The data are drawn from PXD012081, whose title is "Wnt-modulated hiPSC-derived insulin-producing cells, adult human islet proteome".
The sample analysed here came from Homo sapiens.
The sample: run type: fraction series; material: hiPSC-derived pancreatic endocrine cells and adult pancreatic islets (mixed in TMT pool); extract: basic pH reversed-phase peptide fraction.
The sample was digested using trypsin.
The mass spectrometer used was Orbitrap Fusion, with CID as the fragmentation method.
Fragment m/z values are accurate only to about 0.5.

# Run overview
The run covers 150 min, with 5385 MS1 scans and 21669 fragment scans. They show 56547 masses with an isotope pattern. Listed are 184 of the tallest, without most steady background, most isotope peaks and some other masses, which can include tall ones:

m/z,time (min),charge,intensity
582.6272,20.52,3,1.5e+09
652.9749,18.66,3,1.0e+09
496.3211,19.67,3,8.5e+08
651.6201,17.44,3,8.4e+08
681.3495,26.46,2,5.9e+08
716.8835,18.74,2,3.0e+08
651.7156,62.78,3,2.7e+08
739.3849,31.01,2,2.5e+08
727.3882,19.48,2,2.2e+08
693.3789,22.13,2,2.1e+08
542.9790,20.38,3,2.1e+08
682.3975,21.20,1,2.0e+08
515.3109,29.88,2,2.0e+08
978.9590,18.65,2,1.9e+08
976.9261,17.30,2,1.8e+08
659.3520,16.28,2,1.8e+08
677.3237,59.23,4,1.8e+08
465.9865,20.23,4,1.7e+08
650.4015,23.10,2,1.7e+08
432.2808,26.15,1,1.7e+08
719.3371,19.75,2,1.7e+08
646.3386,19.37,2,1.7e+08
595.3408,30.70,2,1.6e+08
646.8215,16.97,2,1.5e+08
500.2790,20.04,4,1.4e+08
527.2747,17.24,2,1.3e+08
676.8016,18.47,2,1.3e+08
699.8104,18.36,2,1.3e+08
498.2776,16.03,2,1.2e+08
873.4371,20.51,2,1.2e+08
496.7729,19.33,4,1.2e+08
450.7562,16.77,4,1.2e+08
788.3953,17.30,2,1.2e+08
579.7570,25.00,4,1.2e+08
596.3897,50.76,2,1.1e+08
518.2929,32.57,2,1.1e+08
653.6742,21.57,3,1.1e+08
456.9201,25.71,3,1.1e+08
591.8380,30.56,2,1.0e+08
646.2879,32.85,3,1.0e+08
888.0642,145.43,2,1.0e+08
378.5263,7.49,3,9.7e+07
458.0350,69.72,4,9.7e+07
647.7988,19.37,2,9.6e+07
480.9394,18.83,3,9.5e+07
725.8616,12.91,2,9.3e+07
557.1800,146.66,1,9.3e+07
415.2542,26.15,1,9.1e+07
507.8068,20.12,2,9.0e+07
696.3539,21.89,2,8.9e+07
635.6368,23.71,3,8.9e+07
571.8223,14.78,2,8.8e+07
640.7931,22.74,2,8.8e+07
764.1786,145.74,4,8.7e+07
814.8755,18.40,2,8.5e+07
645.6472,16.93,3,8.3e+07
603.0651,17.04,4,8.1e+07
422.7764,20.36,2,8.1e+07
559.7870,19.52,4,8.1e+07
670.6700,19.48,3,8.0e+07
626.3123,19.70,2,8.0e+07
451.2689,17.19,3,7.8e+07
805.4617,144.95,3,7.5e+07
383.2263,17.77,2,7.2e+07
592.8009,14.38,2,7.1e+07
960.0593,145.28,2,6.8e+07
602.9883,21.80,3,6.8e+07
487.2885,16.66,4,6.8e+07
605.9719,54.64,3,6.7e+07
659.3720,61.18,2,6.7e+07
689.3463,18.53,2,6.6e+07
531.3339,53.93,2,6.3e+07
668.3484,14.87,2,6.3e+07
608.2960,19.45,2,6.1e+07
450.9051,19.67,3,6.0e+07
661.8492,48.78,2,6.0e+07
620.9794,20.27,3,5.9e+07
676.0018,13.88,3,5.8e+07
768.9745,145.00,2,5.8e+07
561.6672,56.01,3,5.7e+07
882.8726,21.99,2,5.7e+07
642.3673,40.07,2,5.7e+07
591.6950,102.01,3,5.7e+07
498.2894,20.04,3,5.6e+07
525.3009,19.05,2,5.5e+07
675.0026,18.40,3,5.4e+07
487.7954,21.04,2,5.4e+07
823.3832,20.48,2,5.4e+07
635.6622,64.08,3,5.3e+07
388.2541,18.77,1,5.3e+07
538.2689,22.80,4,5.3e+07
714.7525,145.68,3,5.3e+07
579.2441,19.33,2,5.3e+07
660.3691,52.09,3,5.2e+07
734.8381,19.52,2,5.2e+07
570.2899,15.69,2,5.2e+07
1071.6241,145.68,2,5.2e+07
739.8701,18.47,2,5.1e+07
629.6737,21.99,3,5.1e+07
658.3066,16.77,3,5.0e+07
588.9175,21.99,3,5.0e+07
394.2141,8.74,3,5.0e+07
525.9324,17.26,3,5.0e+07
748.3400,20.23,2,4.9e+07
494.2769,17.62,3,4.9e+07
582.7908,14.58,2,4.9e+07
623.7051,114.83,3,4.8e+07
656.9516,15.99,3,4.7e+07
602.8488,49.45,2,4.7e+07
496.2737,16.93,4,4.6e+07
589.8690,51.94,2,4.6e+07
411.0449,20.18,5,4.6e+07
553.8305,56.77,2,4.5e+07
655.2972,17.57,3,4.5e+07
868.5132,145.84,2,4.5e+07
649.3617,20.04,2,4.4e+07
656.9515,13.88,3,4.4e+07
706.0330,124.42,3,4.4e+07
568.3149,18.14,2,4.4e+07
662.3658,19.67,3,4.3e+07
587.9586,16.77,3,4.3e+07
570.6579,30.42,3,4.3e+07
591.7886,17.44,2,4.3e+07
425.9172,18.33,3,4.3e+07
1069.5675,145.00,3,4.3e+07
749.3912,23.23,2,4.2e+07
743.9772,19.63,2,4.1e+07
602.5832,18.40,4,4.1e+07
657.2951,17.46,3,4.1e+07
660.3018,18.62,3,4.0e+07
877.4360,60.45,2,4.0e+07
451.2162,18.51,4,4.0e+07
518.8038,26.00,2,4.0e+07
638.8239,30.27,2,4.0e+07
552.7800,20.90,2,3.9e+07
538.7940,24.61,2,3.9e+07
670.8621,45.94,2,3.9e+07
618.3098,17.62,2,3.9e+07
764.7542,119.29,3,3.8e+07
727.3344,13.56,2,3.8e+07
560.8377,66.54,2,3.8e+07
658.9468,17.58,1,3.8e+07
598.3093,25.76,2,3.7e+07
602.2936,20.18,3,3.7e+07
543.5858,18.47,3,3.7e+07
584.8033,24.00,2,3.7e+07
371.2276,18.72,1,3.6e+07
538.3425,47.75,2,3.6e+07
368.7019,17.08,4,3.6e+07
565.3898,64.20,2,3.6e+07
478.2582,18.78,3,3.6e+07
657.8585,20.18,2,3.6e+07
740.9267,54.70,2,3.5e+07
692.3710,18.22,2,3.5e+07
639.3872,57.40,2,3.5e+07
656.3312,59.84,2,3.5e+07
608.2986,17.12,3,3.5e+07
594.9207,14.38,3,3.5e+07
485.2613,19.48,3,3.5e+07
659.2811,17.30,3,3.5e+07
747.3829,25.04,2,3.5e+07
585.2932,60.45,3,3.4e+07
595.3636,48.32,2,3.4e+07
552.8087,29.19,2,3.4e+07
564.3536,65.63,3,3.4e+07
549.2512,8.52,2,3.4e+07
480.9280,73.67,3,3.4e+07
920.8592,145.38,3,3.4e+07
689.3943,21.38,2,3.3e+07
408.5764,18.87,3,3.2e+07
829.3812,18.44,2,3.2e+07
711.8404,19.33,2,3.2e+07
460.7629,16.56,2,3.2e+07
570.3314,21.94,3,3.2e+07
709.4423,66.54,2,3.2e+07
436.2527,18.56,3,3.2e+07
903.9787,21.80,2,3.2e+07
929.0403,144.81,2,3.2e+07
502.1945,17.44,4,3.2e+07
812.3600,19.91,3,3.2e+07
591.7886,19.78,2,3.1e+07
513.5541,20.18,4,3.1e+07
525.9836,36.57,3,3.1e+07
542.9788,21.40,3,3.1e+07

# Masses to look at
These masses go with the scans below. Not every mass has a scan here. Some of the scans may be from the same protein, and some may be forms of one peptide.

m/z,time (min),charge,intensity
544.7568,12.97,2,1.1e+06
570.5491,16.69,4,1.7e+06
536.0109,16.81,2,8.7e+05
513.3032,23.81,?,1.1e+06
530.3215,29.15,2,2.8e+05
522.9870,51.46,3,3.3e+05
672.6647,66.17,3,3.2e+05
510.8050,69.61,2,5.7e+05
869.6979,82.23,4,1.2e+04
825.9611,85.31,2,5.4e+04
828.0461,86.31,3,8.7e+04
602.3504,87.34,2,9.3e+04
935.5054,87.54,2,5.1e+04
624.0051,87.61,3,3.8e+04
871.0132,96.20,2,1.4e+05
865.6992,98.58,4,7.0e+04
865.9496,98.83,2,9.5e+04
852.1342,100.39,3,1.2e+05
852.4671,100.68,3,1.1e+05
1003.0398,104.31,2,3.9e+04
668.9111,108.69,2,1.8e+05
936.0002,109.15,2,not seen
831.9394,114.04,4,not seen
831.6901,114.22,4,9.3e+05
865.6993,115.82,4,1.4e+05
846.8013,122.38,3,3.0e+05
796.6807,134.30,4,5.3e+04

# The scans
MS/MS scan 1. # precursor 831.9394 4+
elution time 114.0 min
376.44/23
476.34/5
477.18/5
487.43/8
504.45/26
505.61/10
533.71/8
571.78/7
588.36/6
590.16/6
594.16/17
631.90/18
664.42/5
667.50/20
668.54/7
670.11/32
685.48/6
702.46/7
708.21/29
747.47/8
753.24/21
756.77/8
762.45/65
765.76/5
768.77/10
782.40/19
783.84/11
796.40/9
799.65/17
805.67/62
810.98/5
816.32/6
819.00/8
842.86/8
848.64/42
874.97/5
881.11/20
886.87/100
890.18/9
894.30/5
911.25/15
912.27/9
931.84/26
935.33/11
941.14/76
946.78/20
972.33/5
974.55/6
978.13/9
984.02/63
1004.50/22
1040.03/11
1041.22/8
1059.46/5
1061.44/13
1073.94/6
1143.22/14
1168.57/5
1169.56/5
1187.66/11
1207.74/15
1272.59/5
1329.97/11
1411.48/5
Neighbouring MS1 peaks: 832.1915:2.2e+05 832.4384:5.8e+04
Likeliest peptide: [+229.1629]-LLTQHEN[+0.9840]IK[+229.1629]NEIDNYEEDYQK[+229.1629], 0.55; alternatively [+229.1629]-LLTQHENIK[+229.1629]N[+0.9840]EIDNYEEDYQK[+229.1629], 0.25; alternatively [+229.1629]-LLTQHENIK[+229.1629]NEIDN[+0.9840]YEEDYQK[+229.1629], 0.15
The fragments leave the site open.
Source protein: Spectrin beta chain, non-erythrocytic 1 (SPTBN1, Q01082)
Assigned peaks (top candidate):
- y1, 376.44
- y2, 504.45
- y3, 667.50
- y4, 782.40
- y5, 911.25
- y13^2, 1073.94
- y15^2, 1187.66
- b4, 685.48
- b6^2, 476.34
- b7^2, 533.71
- b11^3, 594.16
- b12^3, 631.90
- b13^2, 1004.50
- b13^3, 670.11
- b14^2, 1061.44
- b15^2, 1143.22
- b15^3, 762.45
- b16^2, 1207.74
- b16^3, 805.67
- b17^3, 848.64
- b18^2, 1329.97
- b18^3, 886.87
- b19^2, 1411.48
- b19^3, 941.14
- b20^3, 984.02
- y2-17, 487.43
- y2 iso1, 505.61
- y5 iso1, 912.27

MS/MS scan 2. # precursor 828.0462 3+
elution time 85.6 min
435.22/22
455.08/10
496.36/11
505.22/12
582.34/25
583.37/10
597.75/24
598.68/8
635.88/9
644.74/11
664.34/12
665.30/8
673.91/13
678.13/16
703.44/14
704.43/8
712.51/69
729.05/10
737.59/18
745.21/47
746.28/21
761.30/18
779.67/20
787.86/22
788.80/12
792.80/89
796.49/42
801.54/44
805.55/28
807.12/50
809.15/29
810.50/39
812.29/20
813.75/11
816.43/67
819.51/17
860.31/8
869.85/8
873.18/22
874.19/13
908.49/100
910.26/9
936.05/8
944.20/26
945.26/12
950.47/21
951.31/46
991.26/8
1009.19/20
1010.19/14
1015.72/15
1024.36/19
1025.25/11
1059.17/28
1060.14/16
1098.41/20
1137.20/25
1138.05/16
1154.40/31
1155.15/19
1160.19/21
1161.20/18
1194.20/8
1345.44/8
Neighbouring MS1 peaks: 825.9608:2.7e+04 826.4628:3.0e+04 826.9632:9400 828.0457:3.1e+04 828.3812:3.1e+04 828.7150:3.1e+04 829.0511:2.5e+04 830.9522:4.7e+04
Likeliest peptide: [+229.1629]-DM[+15.9949]GEMVTQGQTDAQYM[+15.9949]FLR, 0.90; alternatively [+229.1629]-DMGEM[+15.9949]VTQGQTDAQYM[+15.9949]FLR, 0.10
The fragments leave the site open.
Source protein: Spectrin beta chain, non-erythrocytic 1 (SPTBN1, Q01082)
Assigned peaks (top candidate):
- y3, 435.22
- y5, 745.21
- y6, 873.18
- y7, 944.20
- y8, 1059.17
- y9, 1160.19
- y10^2, 644.74
- y11, 1345.44
- y12^2, 737.59
- y13^2, 787.86
- b4, 678.13
- b5, 809.15
- b7, 1009.19
- b8, 1137.20
- b9, 1194.20
- b9^2, 597.75
- b11^2, 712.51
- b13^2, 805.55
- b15^2, 951.31
- b16^2, 1024.36
- b18^2, 1154.40
- b7-18, 991.26
- b13-18^2, 796.49
- b14-18^2, 860.31
- y5 iso1, 746.28
- y6 iso1, 874.19
- y7 iso1, 945.26
- b7 iso1, 1010.19
- y8 iso1, 1060.14
- b8 iso1, 1138.05
- y9 iso1, 1161.20

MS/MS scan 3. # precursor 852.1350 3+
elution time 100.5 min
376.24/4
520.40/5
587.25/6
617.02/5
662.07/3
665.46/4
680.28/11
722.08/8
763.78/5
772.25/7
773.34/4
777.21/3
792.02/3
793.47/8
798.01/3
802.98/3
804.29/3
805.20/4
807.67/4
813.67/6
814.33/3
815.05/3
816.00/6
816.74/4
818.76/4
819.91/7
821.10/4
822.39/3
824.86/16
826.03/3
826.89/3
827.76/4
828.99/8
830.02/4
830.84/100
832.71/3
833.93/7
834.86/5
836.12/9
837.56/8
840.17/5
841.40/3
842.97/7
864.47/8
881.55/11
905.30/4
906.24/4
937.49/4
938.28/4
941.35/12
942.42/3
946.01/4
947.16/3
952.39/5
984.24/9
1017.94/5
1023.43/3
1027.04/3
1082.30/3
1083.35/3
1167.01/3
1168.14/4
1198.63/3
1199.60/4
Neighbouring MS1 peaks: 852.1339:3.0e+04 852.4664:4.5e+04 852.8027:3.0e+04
Likeliest peptide: [+229.1629]-ELDK[+229.1629]SNSPLTM[+15.9949]ALC[+57.0215]GSK[+229.1629], 0.99
Source protein: DNA-directed RNA polymerase III subunit RPC1 (POLR3A, O14802)
Assigned peaks:
- y1, 376.24
- y3, 520.40
- y4, 680.28
- y5, 793.47
- y6, 864.47
- y14^2, 984.24
- b3, 587.25
- b8^2, 665.46
- b12^2, 881.55

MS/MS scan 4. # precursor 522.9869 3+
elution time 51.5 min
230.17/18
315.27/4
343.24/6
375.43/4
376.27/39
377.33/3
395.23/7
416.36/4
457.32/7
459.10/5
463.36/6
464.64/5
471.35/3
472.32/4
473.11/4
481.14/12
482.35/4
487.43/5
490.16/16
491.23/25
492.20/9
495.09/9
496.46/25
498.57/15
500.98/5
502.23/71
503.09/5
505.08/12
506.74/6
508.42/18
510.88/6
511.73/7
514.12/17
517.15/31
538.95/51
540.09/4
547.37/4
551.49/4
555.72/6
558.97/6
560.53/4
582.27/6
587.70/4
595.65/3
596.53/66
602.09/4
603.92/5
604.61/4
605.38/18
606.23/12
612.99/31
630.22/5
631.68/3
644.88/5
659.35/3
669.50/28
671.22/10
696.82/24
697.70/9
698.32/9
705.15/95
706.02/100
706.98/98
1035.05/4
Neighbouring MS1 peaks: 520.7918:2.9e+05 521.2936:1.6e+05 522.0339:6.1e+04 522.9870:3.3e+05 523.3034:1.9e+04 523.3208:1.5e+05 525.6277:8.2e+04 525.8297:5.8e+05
Likeliest peptide: [+229.1629]-LNFK[+229.1629]DDK[+229.1629], 0.95
Source protein: Protein LSM14 homolog B (LSM14B, Q9BX40) (or a close relative)
Assigned peaks:
- y1, 376.27
- y2, 491.23
- y5^2, 555.72
- y6^2, 612.99
- b1, 343.24
- b2, 457.32
- b4^2, 481.14
- b5^2, 538.95
- b6^2, 596.53
- a1, 315.27
- parent-18^3, 517.15
- y1 iso1, 377.33
- y2 iso1, 492.20

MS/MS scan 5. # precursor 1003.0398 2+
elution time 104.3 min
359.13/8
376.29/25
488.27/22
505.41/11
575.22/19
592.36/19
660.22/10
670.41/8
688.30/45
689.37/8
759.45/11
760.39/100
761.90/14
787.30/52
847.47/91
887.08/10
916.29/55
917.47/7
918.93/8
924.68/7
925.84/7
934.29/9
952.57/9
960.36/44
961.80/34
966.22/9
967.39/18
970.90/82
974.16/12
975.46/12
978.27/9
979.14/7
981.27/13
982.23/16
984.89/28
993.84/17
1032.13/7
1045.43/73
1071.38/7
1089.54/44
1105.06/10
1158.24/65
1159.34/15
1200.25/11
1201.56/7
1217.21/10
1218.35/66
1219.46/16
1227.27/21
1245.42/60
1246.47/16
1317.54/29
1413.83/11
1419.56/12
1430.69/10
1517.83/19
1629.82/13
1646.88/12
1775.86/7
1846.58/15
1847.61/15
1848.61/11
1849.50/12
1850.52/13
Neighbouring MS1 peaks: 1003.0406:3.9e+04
Likeliest peptide: [+229.1629]-EESLVEELSPASEK[+229.1629], 0.99
Source protein: Bcl-2-like protein 13 (BCL2L13, Q9BXK5)
Assigned peaks:
- y1, 376.29
- y2, 505.41
- y3, 592.36
- y5, 760.39
- y6, 847.47
- y7, 960.36
- y8, 1089.54
- y9, 1218.35
- y10, 1317.54
- y11, 1430.69
- y12, 1517.83
- y13, 1646.88
- b1, 359.13
- b2, 488.27
- b3, 575.22
- b4, 688.30
- b5, 787.30
- b6, 916.29
- b7, 1045.43
- b9, 1245.42
- b13, 1629.82
- y8-18, 1071.38
- y9-17, 1201.56
- b4-18, 670.41
- a4, 660.22
- a5 or y12^2, 759.45
- b11 or y11-17, 1413.83
- parent-18^2, 993.84
- b4 iso1, 689.37
- b6 iso1, 917.47
- y9 iso1, 1219.46
- b9 iso1, 1246.47

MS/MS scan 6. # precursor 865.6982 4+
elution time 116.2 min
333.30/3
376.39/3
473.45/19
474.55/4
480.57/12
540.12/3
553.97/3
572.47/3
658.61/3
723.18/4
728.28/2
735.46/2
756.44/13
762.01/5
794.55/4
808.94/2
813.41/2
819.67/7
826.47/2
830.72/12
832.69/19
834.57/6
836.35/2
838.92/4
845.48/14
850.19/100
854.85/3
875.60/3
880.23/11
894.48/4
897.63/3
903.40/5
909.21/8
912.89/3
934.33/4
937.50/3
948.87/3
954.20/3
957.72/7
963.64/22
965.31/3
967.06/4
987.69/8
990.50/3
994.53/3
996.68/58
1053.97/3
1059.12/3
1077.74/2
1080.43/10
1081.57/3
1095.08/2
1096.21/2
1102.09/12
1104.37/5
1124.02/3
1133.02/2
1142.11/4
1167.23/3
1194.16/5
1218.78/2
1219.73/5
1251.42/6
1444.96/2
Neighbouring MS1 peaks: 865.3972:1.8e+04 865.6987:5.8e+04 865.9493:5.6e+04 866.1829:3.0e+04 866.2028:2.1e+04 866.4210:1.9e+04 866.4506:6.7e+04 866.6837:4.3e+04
Likeliest peptide: [+229.1629]-K[+229.1629]QEDFM[+15.9949]TTMDANEEK[+229.1629]INAVVETGR, 0.75; alternatively [+229.1629]-K[+229.1629]QEDFMTTM[+15.9949]DANEEK[+229.1629]INAVVETGR, 0.15
The fragments leave the site open.
Source protein: Spectrin beta chain, non-erythrocytic 1 (SPTBN1, Q01082)
Assigned peaks (top candidate):
- y3, 333.30
- y8, 845.48
- y11, 1444.96
- y14^2, 880.23
- y15^2, 937.50
- b4^2, 480.57
- b3-18, 826.47

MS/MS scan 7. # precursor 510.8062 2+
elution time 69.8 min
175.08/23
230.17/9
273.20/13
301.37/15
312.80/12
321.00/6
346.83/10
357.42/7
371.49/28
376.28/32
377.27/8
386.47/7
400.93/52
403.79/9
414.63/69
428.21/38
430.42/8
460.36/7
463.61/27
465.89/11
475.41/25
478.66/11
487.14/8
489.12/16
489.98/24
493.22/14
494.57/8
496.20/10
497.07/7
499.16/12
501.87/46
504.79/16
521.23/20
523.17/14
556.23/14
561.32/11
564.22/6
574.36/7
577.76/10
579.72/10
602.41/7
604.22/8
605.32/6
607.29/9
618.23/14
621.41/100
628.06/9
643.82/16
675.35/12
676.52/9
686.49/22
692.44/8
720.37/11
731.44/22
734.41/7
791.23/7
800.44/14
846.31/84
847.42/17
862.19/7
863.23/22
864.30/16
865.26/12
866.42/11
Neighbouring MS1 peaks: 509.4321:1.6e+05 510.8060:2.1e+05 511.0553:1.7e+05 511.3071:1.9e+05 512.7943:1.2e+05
Likeliest peptide: [+229.1629]-ALFGLDR, 0.99
Source protein: Isoform 3 of Transcription factor 7-like 2 (TCF7L2, Q9NQB0-3) (or a close relative)
Assigned peaks:
- y1, 175.08
- y4, 460.36
- y5, 607.29
- y6, 720.37
- b1, 301.37
- b3, 561.32
- b4, 618.23
- b5, 731.44
- b6, 846.31
- a1, 273.20
- a2, 386.47
- parent-18^2, 501.87
- b6 iso1, 847.42

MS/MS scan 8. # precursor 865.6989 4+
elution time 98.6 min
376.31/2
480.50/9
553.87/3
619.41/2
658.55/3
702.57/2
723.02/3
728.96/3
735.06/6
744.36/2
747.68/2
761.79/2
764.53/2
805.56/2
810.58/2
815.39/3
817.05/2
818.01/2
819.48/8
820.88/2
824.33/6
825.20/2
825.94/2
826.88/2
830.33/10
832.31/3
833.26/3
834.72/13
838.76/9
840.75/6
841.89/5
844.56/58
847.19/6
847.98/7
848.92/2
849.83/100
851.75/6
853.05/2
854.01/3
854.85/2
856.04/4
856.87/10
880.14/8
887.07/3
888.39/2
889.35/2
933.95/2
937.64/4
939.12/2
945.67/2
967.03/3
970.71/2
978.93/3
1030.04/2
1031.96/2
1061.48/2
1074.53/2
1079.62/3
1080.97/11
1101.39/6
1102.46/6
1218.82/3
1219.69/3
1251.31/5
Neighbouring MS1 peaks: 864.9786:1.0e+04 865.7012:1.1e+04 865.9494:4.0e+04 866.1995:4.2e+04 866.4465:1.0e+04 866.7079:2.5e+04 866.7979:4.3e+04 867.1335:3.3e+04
Likeliest peptide: [+229.1629]-K[+229.1629]QEDFMTTM[+15.9949]DANEEK[+229.1629]INAVVETGR, 0.90; alternatively [+229.1629]-K[+229.1629]QEDFM[+15.9949]TTMDANEEK[+229.1629]INAVVETGR, 0.05
The fragments leave the site open.
Source protein: Spectrin beta chain, non-erythrocytic 1 (SPTBN1, Q01082)
Assigned peaks (top candidate):
- y14^2, 880.14
- y15^2, 937.64
- y17^2, 1061.48
- y20^2, 1251.31
- b4^2, 480.50
- b5^2, 553.87
- b11^2, 887.07
- b6-18, 1219.69
- y20^3 or b15^3, 834.72
- b3 or y13^2, 844.56

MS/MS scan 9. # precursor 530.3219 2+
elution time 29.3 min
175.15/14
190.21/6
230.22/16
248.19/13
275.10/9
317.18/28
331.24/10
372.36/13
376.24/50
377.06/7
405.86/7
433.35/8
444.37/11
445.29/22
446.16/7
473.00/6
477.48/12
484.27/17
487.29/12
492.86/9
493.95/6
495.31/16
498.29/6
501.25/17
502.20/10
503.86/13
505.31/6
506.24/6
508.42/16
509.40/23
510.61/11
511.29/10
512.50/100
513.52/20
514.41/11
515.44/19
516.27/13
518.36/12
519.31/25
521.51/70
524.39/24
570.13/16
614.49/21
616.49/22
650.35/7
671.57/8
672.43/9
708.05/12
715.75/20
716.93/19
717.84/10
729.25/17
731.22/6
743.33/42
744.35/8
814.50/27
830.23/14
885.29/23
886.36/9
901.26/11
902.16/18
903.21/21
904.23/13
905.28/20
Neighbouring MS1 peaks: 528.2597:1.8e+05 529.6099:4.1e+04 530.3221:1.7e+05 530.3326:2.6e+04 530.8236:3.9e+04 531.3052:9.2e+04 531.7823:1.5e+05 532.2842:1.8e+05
Likeliest peptide: [+229.1629]-TLGIEAAR, 0.99
Source protein: DNA-directed RNA polymerase III subunit RPC1 (POLR3A, O14802)
Assigned peaks:
- y1, 175.15
- y3, 317.18
- y6, 616.49
- y7, 729.25
- b1, 331.24
- b2, 444.37
- b3, 501.25
- b4, 614.49
- b5, 743.33
- b6, 814.50
- b7, 885.29
- parent-18^2, 521.51
- b5 iso1, 744.35
- b7 iso1, 886.36

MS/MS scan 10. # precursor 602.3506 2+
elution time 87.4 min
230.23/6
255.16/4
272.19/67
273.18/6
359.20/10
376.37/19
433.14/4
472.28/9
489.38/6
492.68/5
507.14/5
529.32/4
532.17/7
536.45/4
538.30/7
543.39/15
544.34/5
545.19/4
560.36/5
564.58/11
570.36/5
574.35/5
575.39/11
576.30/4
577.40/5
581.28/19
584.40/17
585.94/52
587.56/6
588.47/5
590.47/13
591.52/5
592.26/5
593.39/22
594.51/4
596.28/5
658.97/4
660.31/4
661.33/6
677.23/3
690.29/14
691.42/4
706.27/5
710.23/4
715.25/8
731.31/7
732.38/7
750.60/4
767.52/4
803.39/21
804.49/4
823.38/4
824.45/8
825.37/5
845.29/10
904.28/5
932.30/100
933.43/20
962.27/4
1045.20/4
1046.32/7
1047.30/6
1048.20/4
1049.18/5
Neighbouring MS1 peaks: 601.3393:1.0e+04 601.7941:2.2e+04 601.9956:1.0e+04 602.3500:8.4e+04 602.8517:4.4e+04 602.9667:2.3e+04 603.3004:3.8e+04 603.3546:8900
Likeliest peptide: [+229.1629]-EIAFLEPR, 0.99
Source protein: Poly(A) RNA polymerase GLD2 (TENT2, Q6PIY7)
Assigned peaks:
- y2, 272.19
- y5, 661.33
- y6, 732.38
- y7, 845.29
- b1, 359.20
- b2, 472.28
- b3, 543.39
- b4, 690.29
- b5, 803.39
- b6, 932.30
- y2-17, 255.16
- y6-17, 715.25
- parent-18^2, 593.39
- b3 iso1, 544.34
- b4 iso1, 691.42
- b5 iso1, 804.49
- b6 iso1, 933.43

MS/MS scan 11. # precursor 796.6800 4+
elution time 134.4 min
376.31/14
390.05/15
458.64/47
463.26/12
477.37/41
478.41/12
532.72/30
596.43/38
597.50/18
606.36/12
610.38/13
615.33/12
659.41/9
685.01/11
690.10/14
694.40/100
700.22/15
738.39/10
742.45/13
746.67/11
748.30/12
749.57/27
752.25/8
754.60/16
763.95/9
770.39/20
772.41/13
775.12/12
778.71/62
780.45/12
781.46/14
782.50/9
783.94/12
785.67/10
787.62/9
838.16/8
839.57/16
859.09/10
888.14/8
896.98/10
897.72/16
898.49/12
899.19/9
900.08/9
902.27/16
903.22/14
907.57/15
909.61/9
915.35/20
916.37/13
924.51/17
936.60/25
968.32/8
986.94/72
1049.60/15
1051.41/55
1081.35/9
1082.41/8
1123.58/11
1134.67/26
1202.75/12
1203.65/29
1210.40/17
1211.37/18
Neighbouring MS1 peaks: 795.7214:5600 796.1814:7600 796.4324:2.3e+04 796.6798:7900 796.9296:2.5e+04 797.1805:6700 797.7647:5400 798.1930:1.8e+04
Likeliest peptide: [+229.1629]-LGPVPSSTIEPAEAQSASSDLPQNVTK[+229.1629] as its M+2 isotope, 0.40; alternatively [+229.1629]-LGPVPSSTIEPAEAQ[+0.9840]SASSDLPQNVTK[+229.1629] as its M+1 isotope, 0.35; alternatively [+229.1629]-LGPVPSSTIEPAEAQSASSDLPQN[+0.9840]VTK[+229.1629] as its M+1 isotope, 0.15; alternatively [+229.1629]-LGPVPSSTIEPAEAQSASSDLPQ[+0.9840]NVTK[+229.1629] as its M+1 isotope, 0.05
Either deamidation, or the instrument picked a heavier isotope.
Source protein: RNA-binding protein 26 (RBM26, Q5T8P6)
Assigned peaks (top candidate):
- y1, 376.31
- y2, 477.37
- y6, 915.35
- y6^2, 458.64
- y10^2, 659.41
- y14^2, 838.16
- y17^2, 986.94
- y18^2, 1051.41
- b4, 596.43
- b6, 780.45
- b13^2, 754.60
- y2 iso1, 478.41
- b4 iso1, 597.50
- y6 iso1, 916.37

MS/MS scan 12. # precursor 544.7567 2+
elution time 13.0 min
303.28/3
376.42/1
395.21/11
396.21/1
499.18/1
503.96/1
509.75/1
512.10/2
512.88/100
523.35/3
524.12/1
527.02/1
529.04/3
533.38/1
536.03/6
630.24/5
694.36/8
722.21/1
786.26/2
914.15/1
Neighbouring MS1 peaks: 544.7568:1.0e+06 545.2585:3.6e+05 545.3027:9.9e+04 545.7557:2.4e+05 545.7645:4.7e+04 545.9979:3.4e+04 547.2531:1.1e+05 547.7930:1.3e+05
Likeliest peptide: [+229.1629]-M[+15.9949]AMDGYR, 0.55; alternatively [+229.1629]-MAM[+15.9949]DGYR, 0.35
The fragments leave the site open.
Source protein: General transcription factor 3C polypeptide 3 (GTF3C3, Q9Y5Q9)
Assigned peaks (top candidate):
- y3, 395.21
- y3 iso1, 396.21

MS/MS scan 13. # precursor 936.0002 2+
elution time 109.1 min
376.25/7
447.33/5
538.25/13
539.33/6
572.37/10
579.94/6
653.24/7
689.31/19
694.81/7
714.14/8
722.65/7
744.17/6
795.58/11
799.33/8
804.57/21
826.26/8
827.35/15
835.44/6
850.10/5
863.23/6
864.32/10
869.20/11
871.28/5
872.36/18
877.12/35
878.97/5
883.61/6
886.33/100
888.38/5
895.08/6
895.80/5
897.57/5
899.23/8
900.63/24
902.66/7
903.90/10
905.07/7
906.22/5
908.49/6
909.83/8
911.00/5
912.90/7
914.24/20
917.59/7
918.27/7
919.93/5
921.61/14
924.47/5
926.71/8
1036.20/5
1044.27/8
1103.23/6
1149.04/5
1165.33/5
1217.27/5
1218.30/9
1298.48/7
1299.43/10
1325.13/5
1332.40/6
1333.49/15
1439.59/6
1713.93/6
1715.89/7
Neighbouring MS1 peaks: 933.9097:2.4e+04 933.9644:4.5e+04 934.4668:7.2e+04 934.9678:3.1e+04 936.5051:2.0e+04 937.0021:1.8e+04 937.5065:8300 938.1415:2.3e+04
Likeliest peptide: [+229.1629]-LNDGN[+0.9840]EYLFQAK[+229.1629], 0.35; alternatively something else, 0.65
Source protein: Spectrin beta chain, non-erythrocytic 1 (SPTBN1, Q01082), if the peptide is right
Assigned peaks:
- y1, 376.25
- y2, 447.33
- y4, 722.65
- y5, 835.44
- y9, 1299.43
- b3, 572.37
- parent-18^2, 926.71

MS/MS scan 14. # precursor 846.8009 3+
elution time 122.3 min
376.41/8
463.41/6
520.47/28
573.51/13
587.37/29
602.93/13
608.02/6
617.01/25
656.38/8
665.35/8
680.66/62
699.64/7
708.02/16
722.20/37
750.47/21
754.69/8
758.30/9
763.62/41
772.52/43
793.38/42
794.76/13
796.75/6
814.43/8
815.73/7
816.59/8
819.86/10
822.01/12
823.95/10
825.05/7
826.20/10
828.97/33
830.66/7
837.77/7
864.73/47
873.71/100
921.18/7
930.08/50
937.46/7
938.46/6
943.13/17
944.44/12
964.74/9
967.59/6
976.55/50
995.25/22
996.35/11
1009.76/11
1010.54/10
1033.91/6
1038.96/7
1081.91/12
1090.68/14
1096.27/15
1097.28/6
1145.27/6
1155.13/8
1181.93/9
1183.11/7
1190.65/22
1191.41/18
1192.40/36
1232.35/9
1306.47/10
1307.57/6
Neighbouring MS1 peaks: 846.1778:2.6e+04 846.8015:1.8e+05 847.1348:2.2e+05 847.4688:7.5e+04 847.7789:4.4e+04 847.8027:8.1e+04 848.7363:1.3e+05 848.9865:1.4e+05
Against scan 3, the neutral mass is about 16.00 Da lighter. Recurring here: that scan's b3, b8^2, y1, y3, y4 and y5. Moved by the same mass, divided by the ion's charge: that scan's b12^2 to 873.71, y14^2 to 976.55.
Likeliest peptide: [+229.1629]-ELDK[+229.1629]SNSPLTMALC[+57.0215]GSK[+229.1629], 0.99
Source protein: DNA-directed RNA polymerase III subunit RPC1 (POLR3A, O14802)
Assigned peaks:
- y1, 376.41
- y2, 463.41
- y3, 520.47
- y4, 680.66
- y5, 793.38
- y12^2, 754.69
- y14^2, 976.55
- y16^2, 1090.68
- b3, 587.37
- b4, 944.44
- b6^2, 573.51
- b7^2, 617.01
- b8^2, 665.35
- b9^2, 722.20
- b10^2, 772.52
- b12^2, 873.71
- b13^2, 930.08
- b15^2, 1038.96
- y14-18^2, 967.59
- b8-18^2, 656.38
- b10-18^2, 763.62
- b11-18^2, 828.97
- b13-18^2, 921.18
- y6 or b12-18^2, 864.73
- b16^2 or y16-18^2, 1081.91

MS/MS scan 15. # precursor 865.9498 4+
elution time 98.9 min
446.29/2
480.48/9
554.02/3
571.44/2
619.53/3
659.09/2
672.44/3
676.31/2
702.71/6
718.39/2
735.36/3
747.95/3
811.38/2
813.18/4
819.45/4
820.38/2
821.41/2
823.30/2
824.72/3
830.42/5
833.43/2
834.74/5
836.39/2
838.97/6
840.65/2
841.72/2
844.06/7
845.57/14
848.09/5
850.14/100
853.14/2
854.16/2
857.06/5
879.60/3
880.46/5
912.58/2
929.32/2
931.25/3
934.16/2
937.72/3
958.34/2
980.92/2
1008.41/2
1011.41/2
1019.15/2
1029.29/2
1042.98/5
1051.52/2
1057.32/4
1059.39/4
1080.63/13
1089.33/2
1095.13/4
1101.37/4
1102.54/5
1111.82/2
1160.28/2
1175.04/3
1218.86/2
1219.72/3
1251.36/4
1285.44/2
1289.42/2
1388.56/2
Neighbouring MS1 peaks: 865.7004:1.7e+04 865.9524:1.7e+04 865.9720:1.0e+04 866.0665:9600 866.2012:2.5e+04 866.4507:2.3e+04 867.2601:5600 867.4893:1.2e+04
Likeliest peptide: [+229.1629]-K[+229.1629]QEDFMTTM[+15.9949]DANEEK[+229.1629]INAVVETGR as its M+1 isotope, 0.85; alternatively [+229.1629]-K[+229.1629]QEDFM[+15.9949]TTMDANEEK[+229.1629]INAVVETGR as its M+1 isotope, 0.10
The fragments leave the site open.
Source protein: Spectrin beta chain, non-erythrocytic 1 (SPTBN1, Q01082)
Assigned peaks (top candidate):
- y8, 845.57
- y15^2, 937.72
- y20^2, 1251.36
- b4^2, 480.48
- b6-18, 1219.72

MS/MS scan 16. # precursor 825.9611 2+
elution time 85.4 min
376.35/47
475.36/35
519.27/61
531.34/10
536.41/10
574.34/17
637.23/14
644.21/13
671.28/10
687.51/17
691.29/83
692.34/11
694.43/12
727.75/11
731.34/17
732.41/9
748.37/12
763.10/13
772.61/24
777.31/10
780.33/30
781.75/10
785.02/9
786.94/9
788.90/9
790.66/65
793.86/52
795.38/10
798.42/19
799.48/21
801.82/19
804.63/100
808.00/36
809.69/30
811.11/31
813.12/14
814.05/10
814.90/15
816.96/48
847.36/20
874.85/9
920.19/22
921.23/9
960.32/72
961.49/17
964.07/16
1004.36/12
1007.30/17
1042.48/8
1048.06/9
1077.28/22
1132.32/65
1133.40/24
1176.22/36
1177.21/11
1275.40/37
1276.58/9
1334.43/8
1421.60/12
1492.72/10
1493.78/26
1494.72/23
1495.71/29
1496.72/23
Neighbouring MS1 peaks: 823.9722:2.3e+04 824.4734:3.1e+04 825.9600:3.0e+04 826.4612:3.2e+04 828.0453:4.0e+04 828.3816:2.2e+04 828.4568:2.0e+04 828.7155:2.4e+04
Likeliest peptide: [+229.1629]-SSDGDLC[+57.0215]LVVK[+229.1629], 0.99
Source protein: Poly(A) RNA polymerase GLD2 (TENT2, Q6PIY7)
Assigned peaks:
- y1, 376.35
- y2, 475.36
- y3, 574.34
- y4, 687.51
- y5, 847.36
- y6, 960.32
- y8, 1132.32
- y10, 1334.43
- b3, 519.27
- b5, 691.29
- b8, 1077.28
- b9, 1176.22
- b10, 1275.40
- parent-18^2, 816.96
- b5 iso1, 692.34
- y6 iso1, 961.49
- y8 iso1, 1133.40
- b9 iso1, 1177.21
- b10 iso1, 1276.58

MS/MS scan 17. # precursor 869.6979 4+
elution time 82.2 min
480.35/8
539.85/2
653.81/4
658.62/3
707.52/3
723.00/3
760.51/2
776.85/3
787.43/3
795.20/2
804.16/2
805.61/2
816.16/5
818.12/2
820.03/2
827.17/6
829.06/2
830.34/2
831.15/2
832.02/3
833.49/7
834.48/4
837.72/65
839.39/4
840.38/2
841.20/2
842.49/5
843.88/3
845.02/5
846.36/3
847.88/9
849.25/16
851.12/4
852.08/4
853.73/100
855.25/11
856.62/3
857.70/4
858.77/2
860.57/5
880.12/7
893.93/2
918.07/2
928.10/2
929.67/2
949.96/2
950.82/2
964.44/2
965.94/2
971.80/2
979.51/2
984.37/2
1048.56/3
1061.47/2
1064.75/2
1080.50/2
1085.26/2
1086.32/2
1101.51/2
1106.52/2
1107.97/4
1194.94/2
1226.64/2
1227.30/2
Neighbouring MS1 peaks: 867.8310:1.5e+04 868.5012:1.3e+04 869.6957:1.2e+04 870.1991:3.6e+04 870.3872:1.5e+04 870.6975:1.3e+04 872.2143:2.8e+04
Likeliest peptide: [+229.1629]-K[+229.1629]QEDFM[+15.9949]TTM[+15.9949]DANEEK[+229.1629]INAVVETGR, 0.90
Source protein: Spectrin beta chain, non-erythrocytic 1 (SPTBN1, Q01082)
Assigned peaks:
- y12^2, 787.43
- y14^2, 880.12
- b4^2, 480.35
- b5, 1106.52

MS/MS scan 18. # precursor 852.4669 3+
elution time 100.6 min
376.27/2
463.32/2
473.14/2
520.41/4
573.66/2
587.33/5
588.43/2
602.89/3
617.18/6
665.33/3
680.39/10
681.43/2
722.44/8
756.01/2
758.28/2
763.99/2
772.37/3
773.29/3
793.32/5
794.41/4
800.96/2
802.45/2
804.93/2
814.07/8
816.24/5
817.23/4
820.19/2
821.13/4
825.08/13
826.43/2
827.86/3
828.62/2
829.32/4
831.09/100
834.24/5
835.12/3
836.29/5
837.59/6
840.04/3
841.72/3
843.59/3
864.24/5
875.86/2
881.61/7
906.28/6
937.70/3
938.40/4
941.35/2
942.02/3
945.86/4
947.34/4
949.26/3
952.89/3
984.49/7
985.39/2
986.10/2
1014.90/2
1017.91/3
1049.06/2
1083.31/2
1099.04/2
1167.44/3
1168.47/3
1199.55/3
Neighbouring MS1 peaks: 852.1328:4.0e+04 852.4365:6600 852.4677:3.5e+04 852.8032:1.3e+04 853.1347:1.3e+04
Likeliest peptide: [+229.1629]-ELDK[+229.1629]SNSPLTM[+15.9949]ALC[+57.0215]GSK[+229.1629] as its M+1 isotope, 0.98
Source protein: DNA-directed RNA polymerase III subunit RPC1 (POLR3A, O14802)
Assigned peaks:
- y1, 376.27
- y2, 463.32
- y3, 520.41
- y4, 680.39
- y5, 793.32
- b3, 587.33
- b3 iso1, 588.43
- y4 iso1, 681.43

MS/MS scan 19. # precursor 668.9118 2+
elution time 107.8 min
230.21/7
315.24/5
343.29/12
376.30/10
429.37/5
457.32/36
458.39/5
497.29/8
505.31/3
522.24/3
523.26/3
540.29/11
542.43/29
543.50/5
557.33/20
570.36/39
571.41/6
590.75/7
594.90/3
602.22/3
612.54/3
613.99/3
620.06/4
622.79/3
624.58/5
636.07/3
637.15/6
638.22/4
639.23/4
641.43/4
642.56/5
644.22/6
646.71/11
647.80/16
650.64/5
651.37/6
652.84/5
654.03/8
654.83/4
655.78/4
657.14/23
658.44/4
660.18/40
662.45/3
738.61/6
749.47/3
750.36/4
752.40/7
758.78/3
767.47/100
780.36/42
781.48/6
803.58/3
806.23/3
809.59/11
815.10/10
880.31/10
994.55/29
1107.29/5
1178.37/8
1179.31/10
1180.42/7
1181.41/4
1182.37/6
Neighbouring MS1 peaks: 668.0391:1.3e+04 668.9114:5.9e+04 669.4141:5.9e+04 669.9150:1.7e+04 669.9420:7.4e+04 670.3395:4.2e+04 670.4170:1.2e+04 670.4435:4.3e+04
Likeliest peptide: [+229.1629]-LNIPLPPTSR, 0.90
Source protein: Dol-P-Glc:Glc(2)Man(9)GlcNAc(2)-PP-Dol alpha-1,2-glucosyltransferase (ALG10, Q5BKT4)
Assigned peaks:
- y5, 557.33
- y7, 767.47
- y9, 994.55
- b1, 343.29
- b2, 457.32
- b3, 570.36
- b5, 780.36
- y5-17, 540.29
- y7-18, 749.47
- y7-17, 750.36
- a1, 315.24
- a2, 429.37
- a3, 542.43
- parent-18^2, 660.18
- b2 iso1, 458.39
- b3 iso1, 571.41
- b5 iso1, 781.48

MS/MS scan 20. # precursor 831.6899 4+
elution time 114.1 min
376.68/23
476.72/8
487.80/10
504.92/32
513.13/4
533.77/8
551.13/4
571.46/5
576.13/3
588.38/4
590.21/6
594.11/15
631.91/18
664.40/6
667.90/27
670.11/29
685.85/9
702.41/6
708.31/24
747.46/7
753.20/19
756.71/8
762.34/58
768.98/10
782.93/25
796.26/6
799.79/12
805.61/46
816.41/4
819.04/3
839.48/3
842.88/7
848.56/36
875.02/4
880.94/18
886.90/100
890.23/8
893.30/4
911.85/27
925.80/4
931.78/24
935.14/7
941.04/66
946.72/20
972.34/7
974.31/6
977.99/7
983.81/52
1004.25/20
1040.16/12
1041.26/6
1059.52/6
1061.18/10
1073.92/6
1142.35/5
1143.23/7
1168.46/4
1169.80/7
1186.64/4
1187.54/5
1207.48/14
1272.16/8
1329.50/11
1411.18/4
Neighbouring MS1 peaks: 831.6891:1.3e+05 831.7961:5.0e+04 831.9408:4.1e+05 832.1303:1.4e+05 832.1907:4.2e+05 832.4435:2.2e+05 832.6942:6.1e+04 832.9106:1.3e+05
Likeliest peptide: [+229.1629]-LLTQHENIK[+229.1629]NEIDNYEEDYQK[+229.1629], 0.99
Source protein: Spectrin beta chain, non-erythrocytic 1 (SPTBN1, Q01082)
Assigned peaks:
- y1, 376.68
- y5, 911.85
- y13^2, 1073.92
- y15^2, 1187.54
- b4, 685.85
- b6^2, 476.72
- b7^2, 533.77
- b8^2, 590.21
- b11^2, 890.23
- b11^3, 594.11
- b12^2, 946.72
- b13^2, 1004.25
- b13^3, 670.11
- b14^2, 1061.18
- b15^3, 762.34
- b16^2, 1207.48
- b17^2, 1272.16
- b17^3, 848.56
- b18^2, 1329.50
- b18^3, 886.90
- b19^2, 1411.18
- b19^3, 941.04
- b20^3, 983.81
- y3 or b4-18, 667.90
- y17^3 or b18-18^3, 880.94

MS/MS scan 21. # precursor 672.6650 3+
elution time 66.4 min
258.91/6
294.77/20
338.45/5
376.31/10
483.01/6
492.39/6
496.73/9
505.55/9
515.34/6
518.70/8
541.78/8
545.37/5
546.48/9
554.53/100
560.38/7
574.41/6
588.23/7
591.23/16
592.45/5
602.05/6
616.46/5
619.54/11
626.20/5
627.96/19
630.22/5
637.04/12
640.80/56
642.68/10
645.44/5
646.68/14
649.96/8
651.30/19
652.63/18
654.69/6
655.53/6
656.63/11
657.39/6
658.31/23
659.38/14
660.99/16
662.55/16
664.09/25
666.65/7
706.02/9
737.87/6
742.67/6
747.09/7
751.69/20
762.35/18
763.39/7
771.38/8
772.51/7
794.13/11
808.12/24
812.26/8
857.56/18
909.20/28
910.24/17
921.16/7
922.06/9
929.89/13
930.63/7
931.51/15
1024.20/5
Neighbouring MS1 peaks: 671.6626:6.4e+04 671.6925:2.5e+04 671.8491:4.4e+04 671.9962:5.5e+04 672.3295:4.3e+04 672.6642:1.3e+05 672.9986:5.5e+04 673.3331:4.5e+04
Likeliest peptide: [+229.1629]-SRDSPGYDFSC[+57.0215]LVQR, 0.99
Source protein: Sterol regulatory element-binding protein cleavage-activating protein (SCAP, Q12770)
Assigned peaks:
- y4, 515.34
- y6, 762.35
- b3, 588.23
- b3^2, 294.77
- b7^2, 496.73
- b8^2, 554.53
- b9^2, 627.96
- b11^2, 751.69
- b12^2, 808.12
- b13^2, 857.56
- y12-18^2, 706.02
- a3, 560.38
- b4-17 or y5-17, 658.31
- b10-18^2 or y11-18^2, 662.55
- y6 iso1, 763.39

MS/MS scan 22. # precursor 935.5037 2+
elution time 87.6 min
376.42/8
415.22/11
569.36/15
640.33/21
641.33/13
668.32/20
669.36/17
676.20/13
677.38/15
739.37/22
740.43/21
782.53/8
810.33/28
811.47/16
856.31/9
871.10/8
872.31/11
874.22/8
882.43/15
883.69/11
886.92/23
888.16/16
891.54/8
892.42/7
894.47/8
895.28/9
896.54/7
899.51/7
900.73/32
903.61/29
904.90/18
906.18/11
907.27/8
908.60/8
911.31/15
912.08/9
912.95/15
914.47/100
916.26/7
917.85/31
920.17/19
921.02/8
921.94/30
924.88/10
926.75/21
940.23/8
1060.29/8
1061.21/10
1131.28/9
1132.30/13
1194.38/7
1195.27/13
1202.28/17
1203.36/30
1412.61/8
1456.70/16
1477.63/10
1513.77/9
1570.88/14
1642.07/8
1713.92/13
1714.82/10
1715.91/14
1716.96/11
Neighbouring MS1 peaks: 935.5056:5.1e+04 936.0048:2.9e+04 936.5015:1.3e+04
Likeliest peptide: [+229.1629]-AGGPGVAAEPGTPFSIGR, 0.90
Source protein: Dystrophia myotonica WD repeat-containing protein (DMWD, Q09019)
Assigned peaks:
- y6, 676.20
- y10, 1060.29
- y11, 1131.28
- b3, 415.22
- b5, 569.36
- b6, 668.32
- b7, 739.37
- b8, 810.33
- b12, 1194.38
- y9-17, 914.47
- a6, 640.33
- a8, 782.53
- parent-18^2, 926.75
- b8 iso1, 811.47

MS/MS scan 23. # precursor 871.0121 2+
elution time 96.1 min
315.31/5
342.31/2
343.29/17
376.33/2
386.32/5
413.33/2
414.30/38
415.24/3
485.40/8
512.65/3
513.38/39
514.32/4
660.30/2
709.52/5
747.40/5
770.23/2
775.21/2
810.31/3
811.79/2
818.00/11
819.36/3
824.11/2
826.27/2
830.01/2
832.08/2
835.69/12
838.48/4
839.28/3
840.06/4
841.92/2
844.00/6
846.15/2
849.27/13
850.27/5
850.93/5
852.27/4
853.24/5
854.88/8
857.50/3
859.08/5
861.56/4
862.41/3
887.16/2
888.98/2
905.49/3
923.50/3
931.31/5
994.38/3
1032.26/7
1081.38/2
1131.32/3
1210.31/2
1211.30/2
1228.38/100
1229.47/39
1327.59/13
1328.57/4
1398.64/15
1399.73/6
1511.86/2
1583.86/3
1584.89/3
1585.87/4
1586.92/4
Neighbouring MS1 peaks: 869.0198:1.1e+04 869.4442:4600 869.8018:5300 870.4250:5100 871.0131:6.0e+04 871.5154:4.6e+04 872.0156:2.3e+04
Likeliest peptide: [+229.1629]-LAVPVTLASQQAGTR, 0.99
Source protein: AT-rich interactive domain-containing protein 3B (ARID3B, Q8IVW6)
Assigned peaks:
- y6, 660.30
- y7, 747.40
- y8, 818.00
- y9, 931.31
- y12, 1228.38
- y13, 1327.59
- y14, 1398.64
- b1, 343.29
- b2, 414.30
- b3, 513.38
- b5, 709.52
- b6, 810.31
- b7, 923.50
- b8, 994.38
- b9, 1081.38
- b7-18, 905.49
- a3, 485.40
- b2 iso1, 415.24
- b3 iso1, 514.32
- y12 iso1, 1229.47
- y13 iso1, 1328.57
- y14 iso1, 1399.73

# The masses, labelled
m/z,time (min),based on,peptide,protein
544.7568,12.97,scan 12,[+229.1629]-M[+15.9949]AMDGYR (site uncertain),GTF3C3
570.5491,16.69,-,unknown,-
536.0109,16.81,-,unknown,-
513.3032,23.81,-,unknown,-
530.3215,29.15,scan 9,[+229.1629]-TLGIEAAR,POLR3A
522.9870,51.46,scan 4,[+229.1629]-LNFK[+229.1629]DDK[+229.1629],LSM14B (or a close relative)
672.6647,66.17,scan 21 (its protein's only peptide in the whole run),[+229.1629]-SRDSPGYDFSC[+57.0215]LVQR,SCAP (rests on one peptide)
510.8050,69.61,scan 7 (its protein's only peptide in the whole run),[+229.1629]-ALFGLDR,TCF7L2 (or a close relative) (rests on one peptide)
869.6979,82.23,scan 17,[+229.1629]-K[+229.1629]QEDFM[+15.9949]TTM[+15.9949]DANEEK[+229.1629]INAVVETGR,SPTBN1
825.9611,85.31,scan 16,[+229.1629]-SSDGDLC[+57.0215]LVVK[+229.1629],TENT2
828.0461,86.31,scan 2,[+229.1629]-DM[+15.9949]GEMVTQGQTDAQYM[+15.9949]FLR (site uncertain),SPTBN1
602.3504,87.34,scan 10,[+229.1629]-EIAFLEPR,TENT2
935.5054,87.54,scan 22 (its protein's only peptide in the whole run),[+229.1629]-AGGPGVAAEPGTPFSIGR,DMWD (rests on one peptide)
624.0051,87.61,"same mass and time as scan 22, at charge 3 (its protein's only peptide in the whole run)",[+229.1629]-AGGPGVAAEPGTPFSIGR,DMWD (rests on one peptide)
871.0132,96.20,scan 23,[+229.1629]-LAVPVTLASQQAGTR,ARID3B
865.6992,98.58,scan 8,[+229.1629]-K[+229.1629]QEDFMTTM[+15.9949]DANEEK[+229.1629]INAVVETGR (site uncertain),SPTBN1
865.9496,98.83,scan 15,[+229.1629]-K[+229.1629]QEDFMTTM[+15.9949]DANEEK[+229.1629]INAVVETGR as its M+1 isotope (site uncertain),SPTBN1
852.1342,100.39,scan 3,[+229.1629]-ELDK[+229.1629]SNSPLTM[+15.9949]ALC[+57.0215]GSK[+229.1629],POLR3A
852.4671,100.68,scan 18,[+229.1629]-ELDK[+229.1629]SNSPLTM[+15.9949]ALC[+57.0215]GSK[+229.1629] as its M+1 isotope,POLR3A
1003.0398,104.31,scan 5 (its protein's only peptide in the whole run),[+229.1629]-EESLVEELSPASEK[+229.1629],BCL2L13 (rests on one peptide)
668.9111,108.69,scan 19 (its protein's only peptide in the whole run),[+229.1629]-LNIPLPPTSR,ALG10 (rests on one peptide)
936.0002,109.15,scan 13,[+229.1629]-LNDGN[+0.9840]EYLFQAK[+229.1629] (only a guess),"SPTBN1, if the peptide is right"
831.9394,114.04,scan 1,[+229.1629]-LLTQHEN[+0.9840]IK[+229.1629]NEIDNYEEDYQK[+229.1629] (site uncertain),SPTBN1
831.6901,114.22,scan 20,[+229.1629]-LLTQHENIK[+229.1629]NEIDNYEEDYQK[+229.1629],SPTBN1
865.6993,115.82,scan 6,[+229.1629]-K[+229.1629]QEDFM[+15.9949]TTMDANEEK[+229.1629]INAVVETGR (site uncertain),SPTBN1
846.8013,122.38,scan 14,[+229.1629]-ELDK[+229.1629]SNSPLTMALC[+57.0215]GSK[+229.1629],POLR3A
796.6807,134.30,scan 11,[+229.1629]-LGPVPSSTIEPAEAQSASSDLPQNVTK[+229.1629] as its M+2 isotope (uncertain),RBM26

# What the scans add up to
- Scans 1, 2, 6, 8, 15, 17 and 20: 3 peptides of Spectrin beta chain, non-erythrocytic 1 (SPTBN1, Q01082). These scans cover residues 1100-1120, 1123-1141 and 1210-1233 of its 2364 residues. Scan 13 may belong here too.
- Scans 3, 9, 14 and 18: 2 peptides of DNA-directed RNA polymerase III subunit RPC1 (POLR3A, O14802). These scans cover residues 770-786 and 1257-1264 of its 1390 residues.
- Scans 10 and 16: 2 peptides of Poly(A) RNA polymerase GLD2 (TENT2, Q6PIY7). These scans cover residues 138-145 and 211-221 of its 484 residues.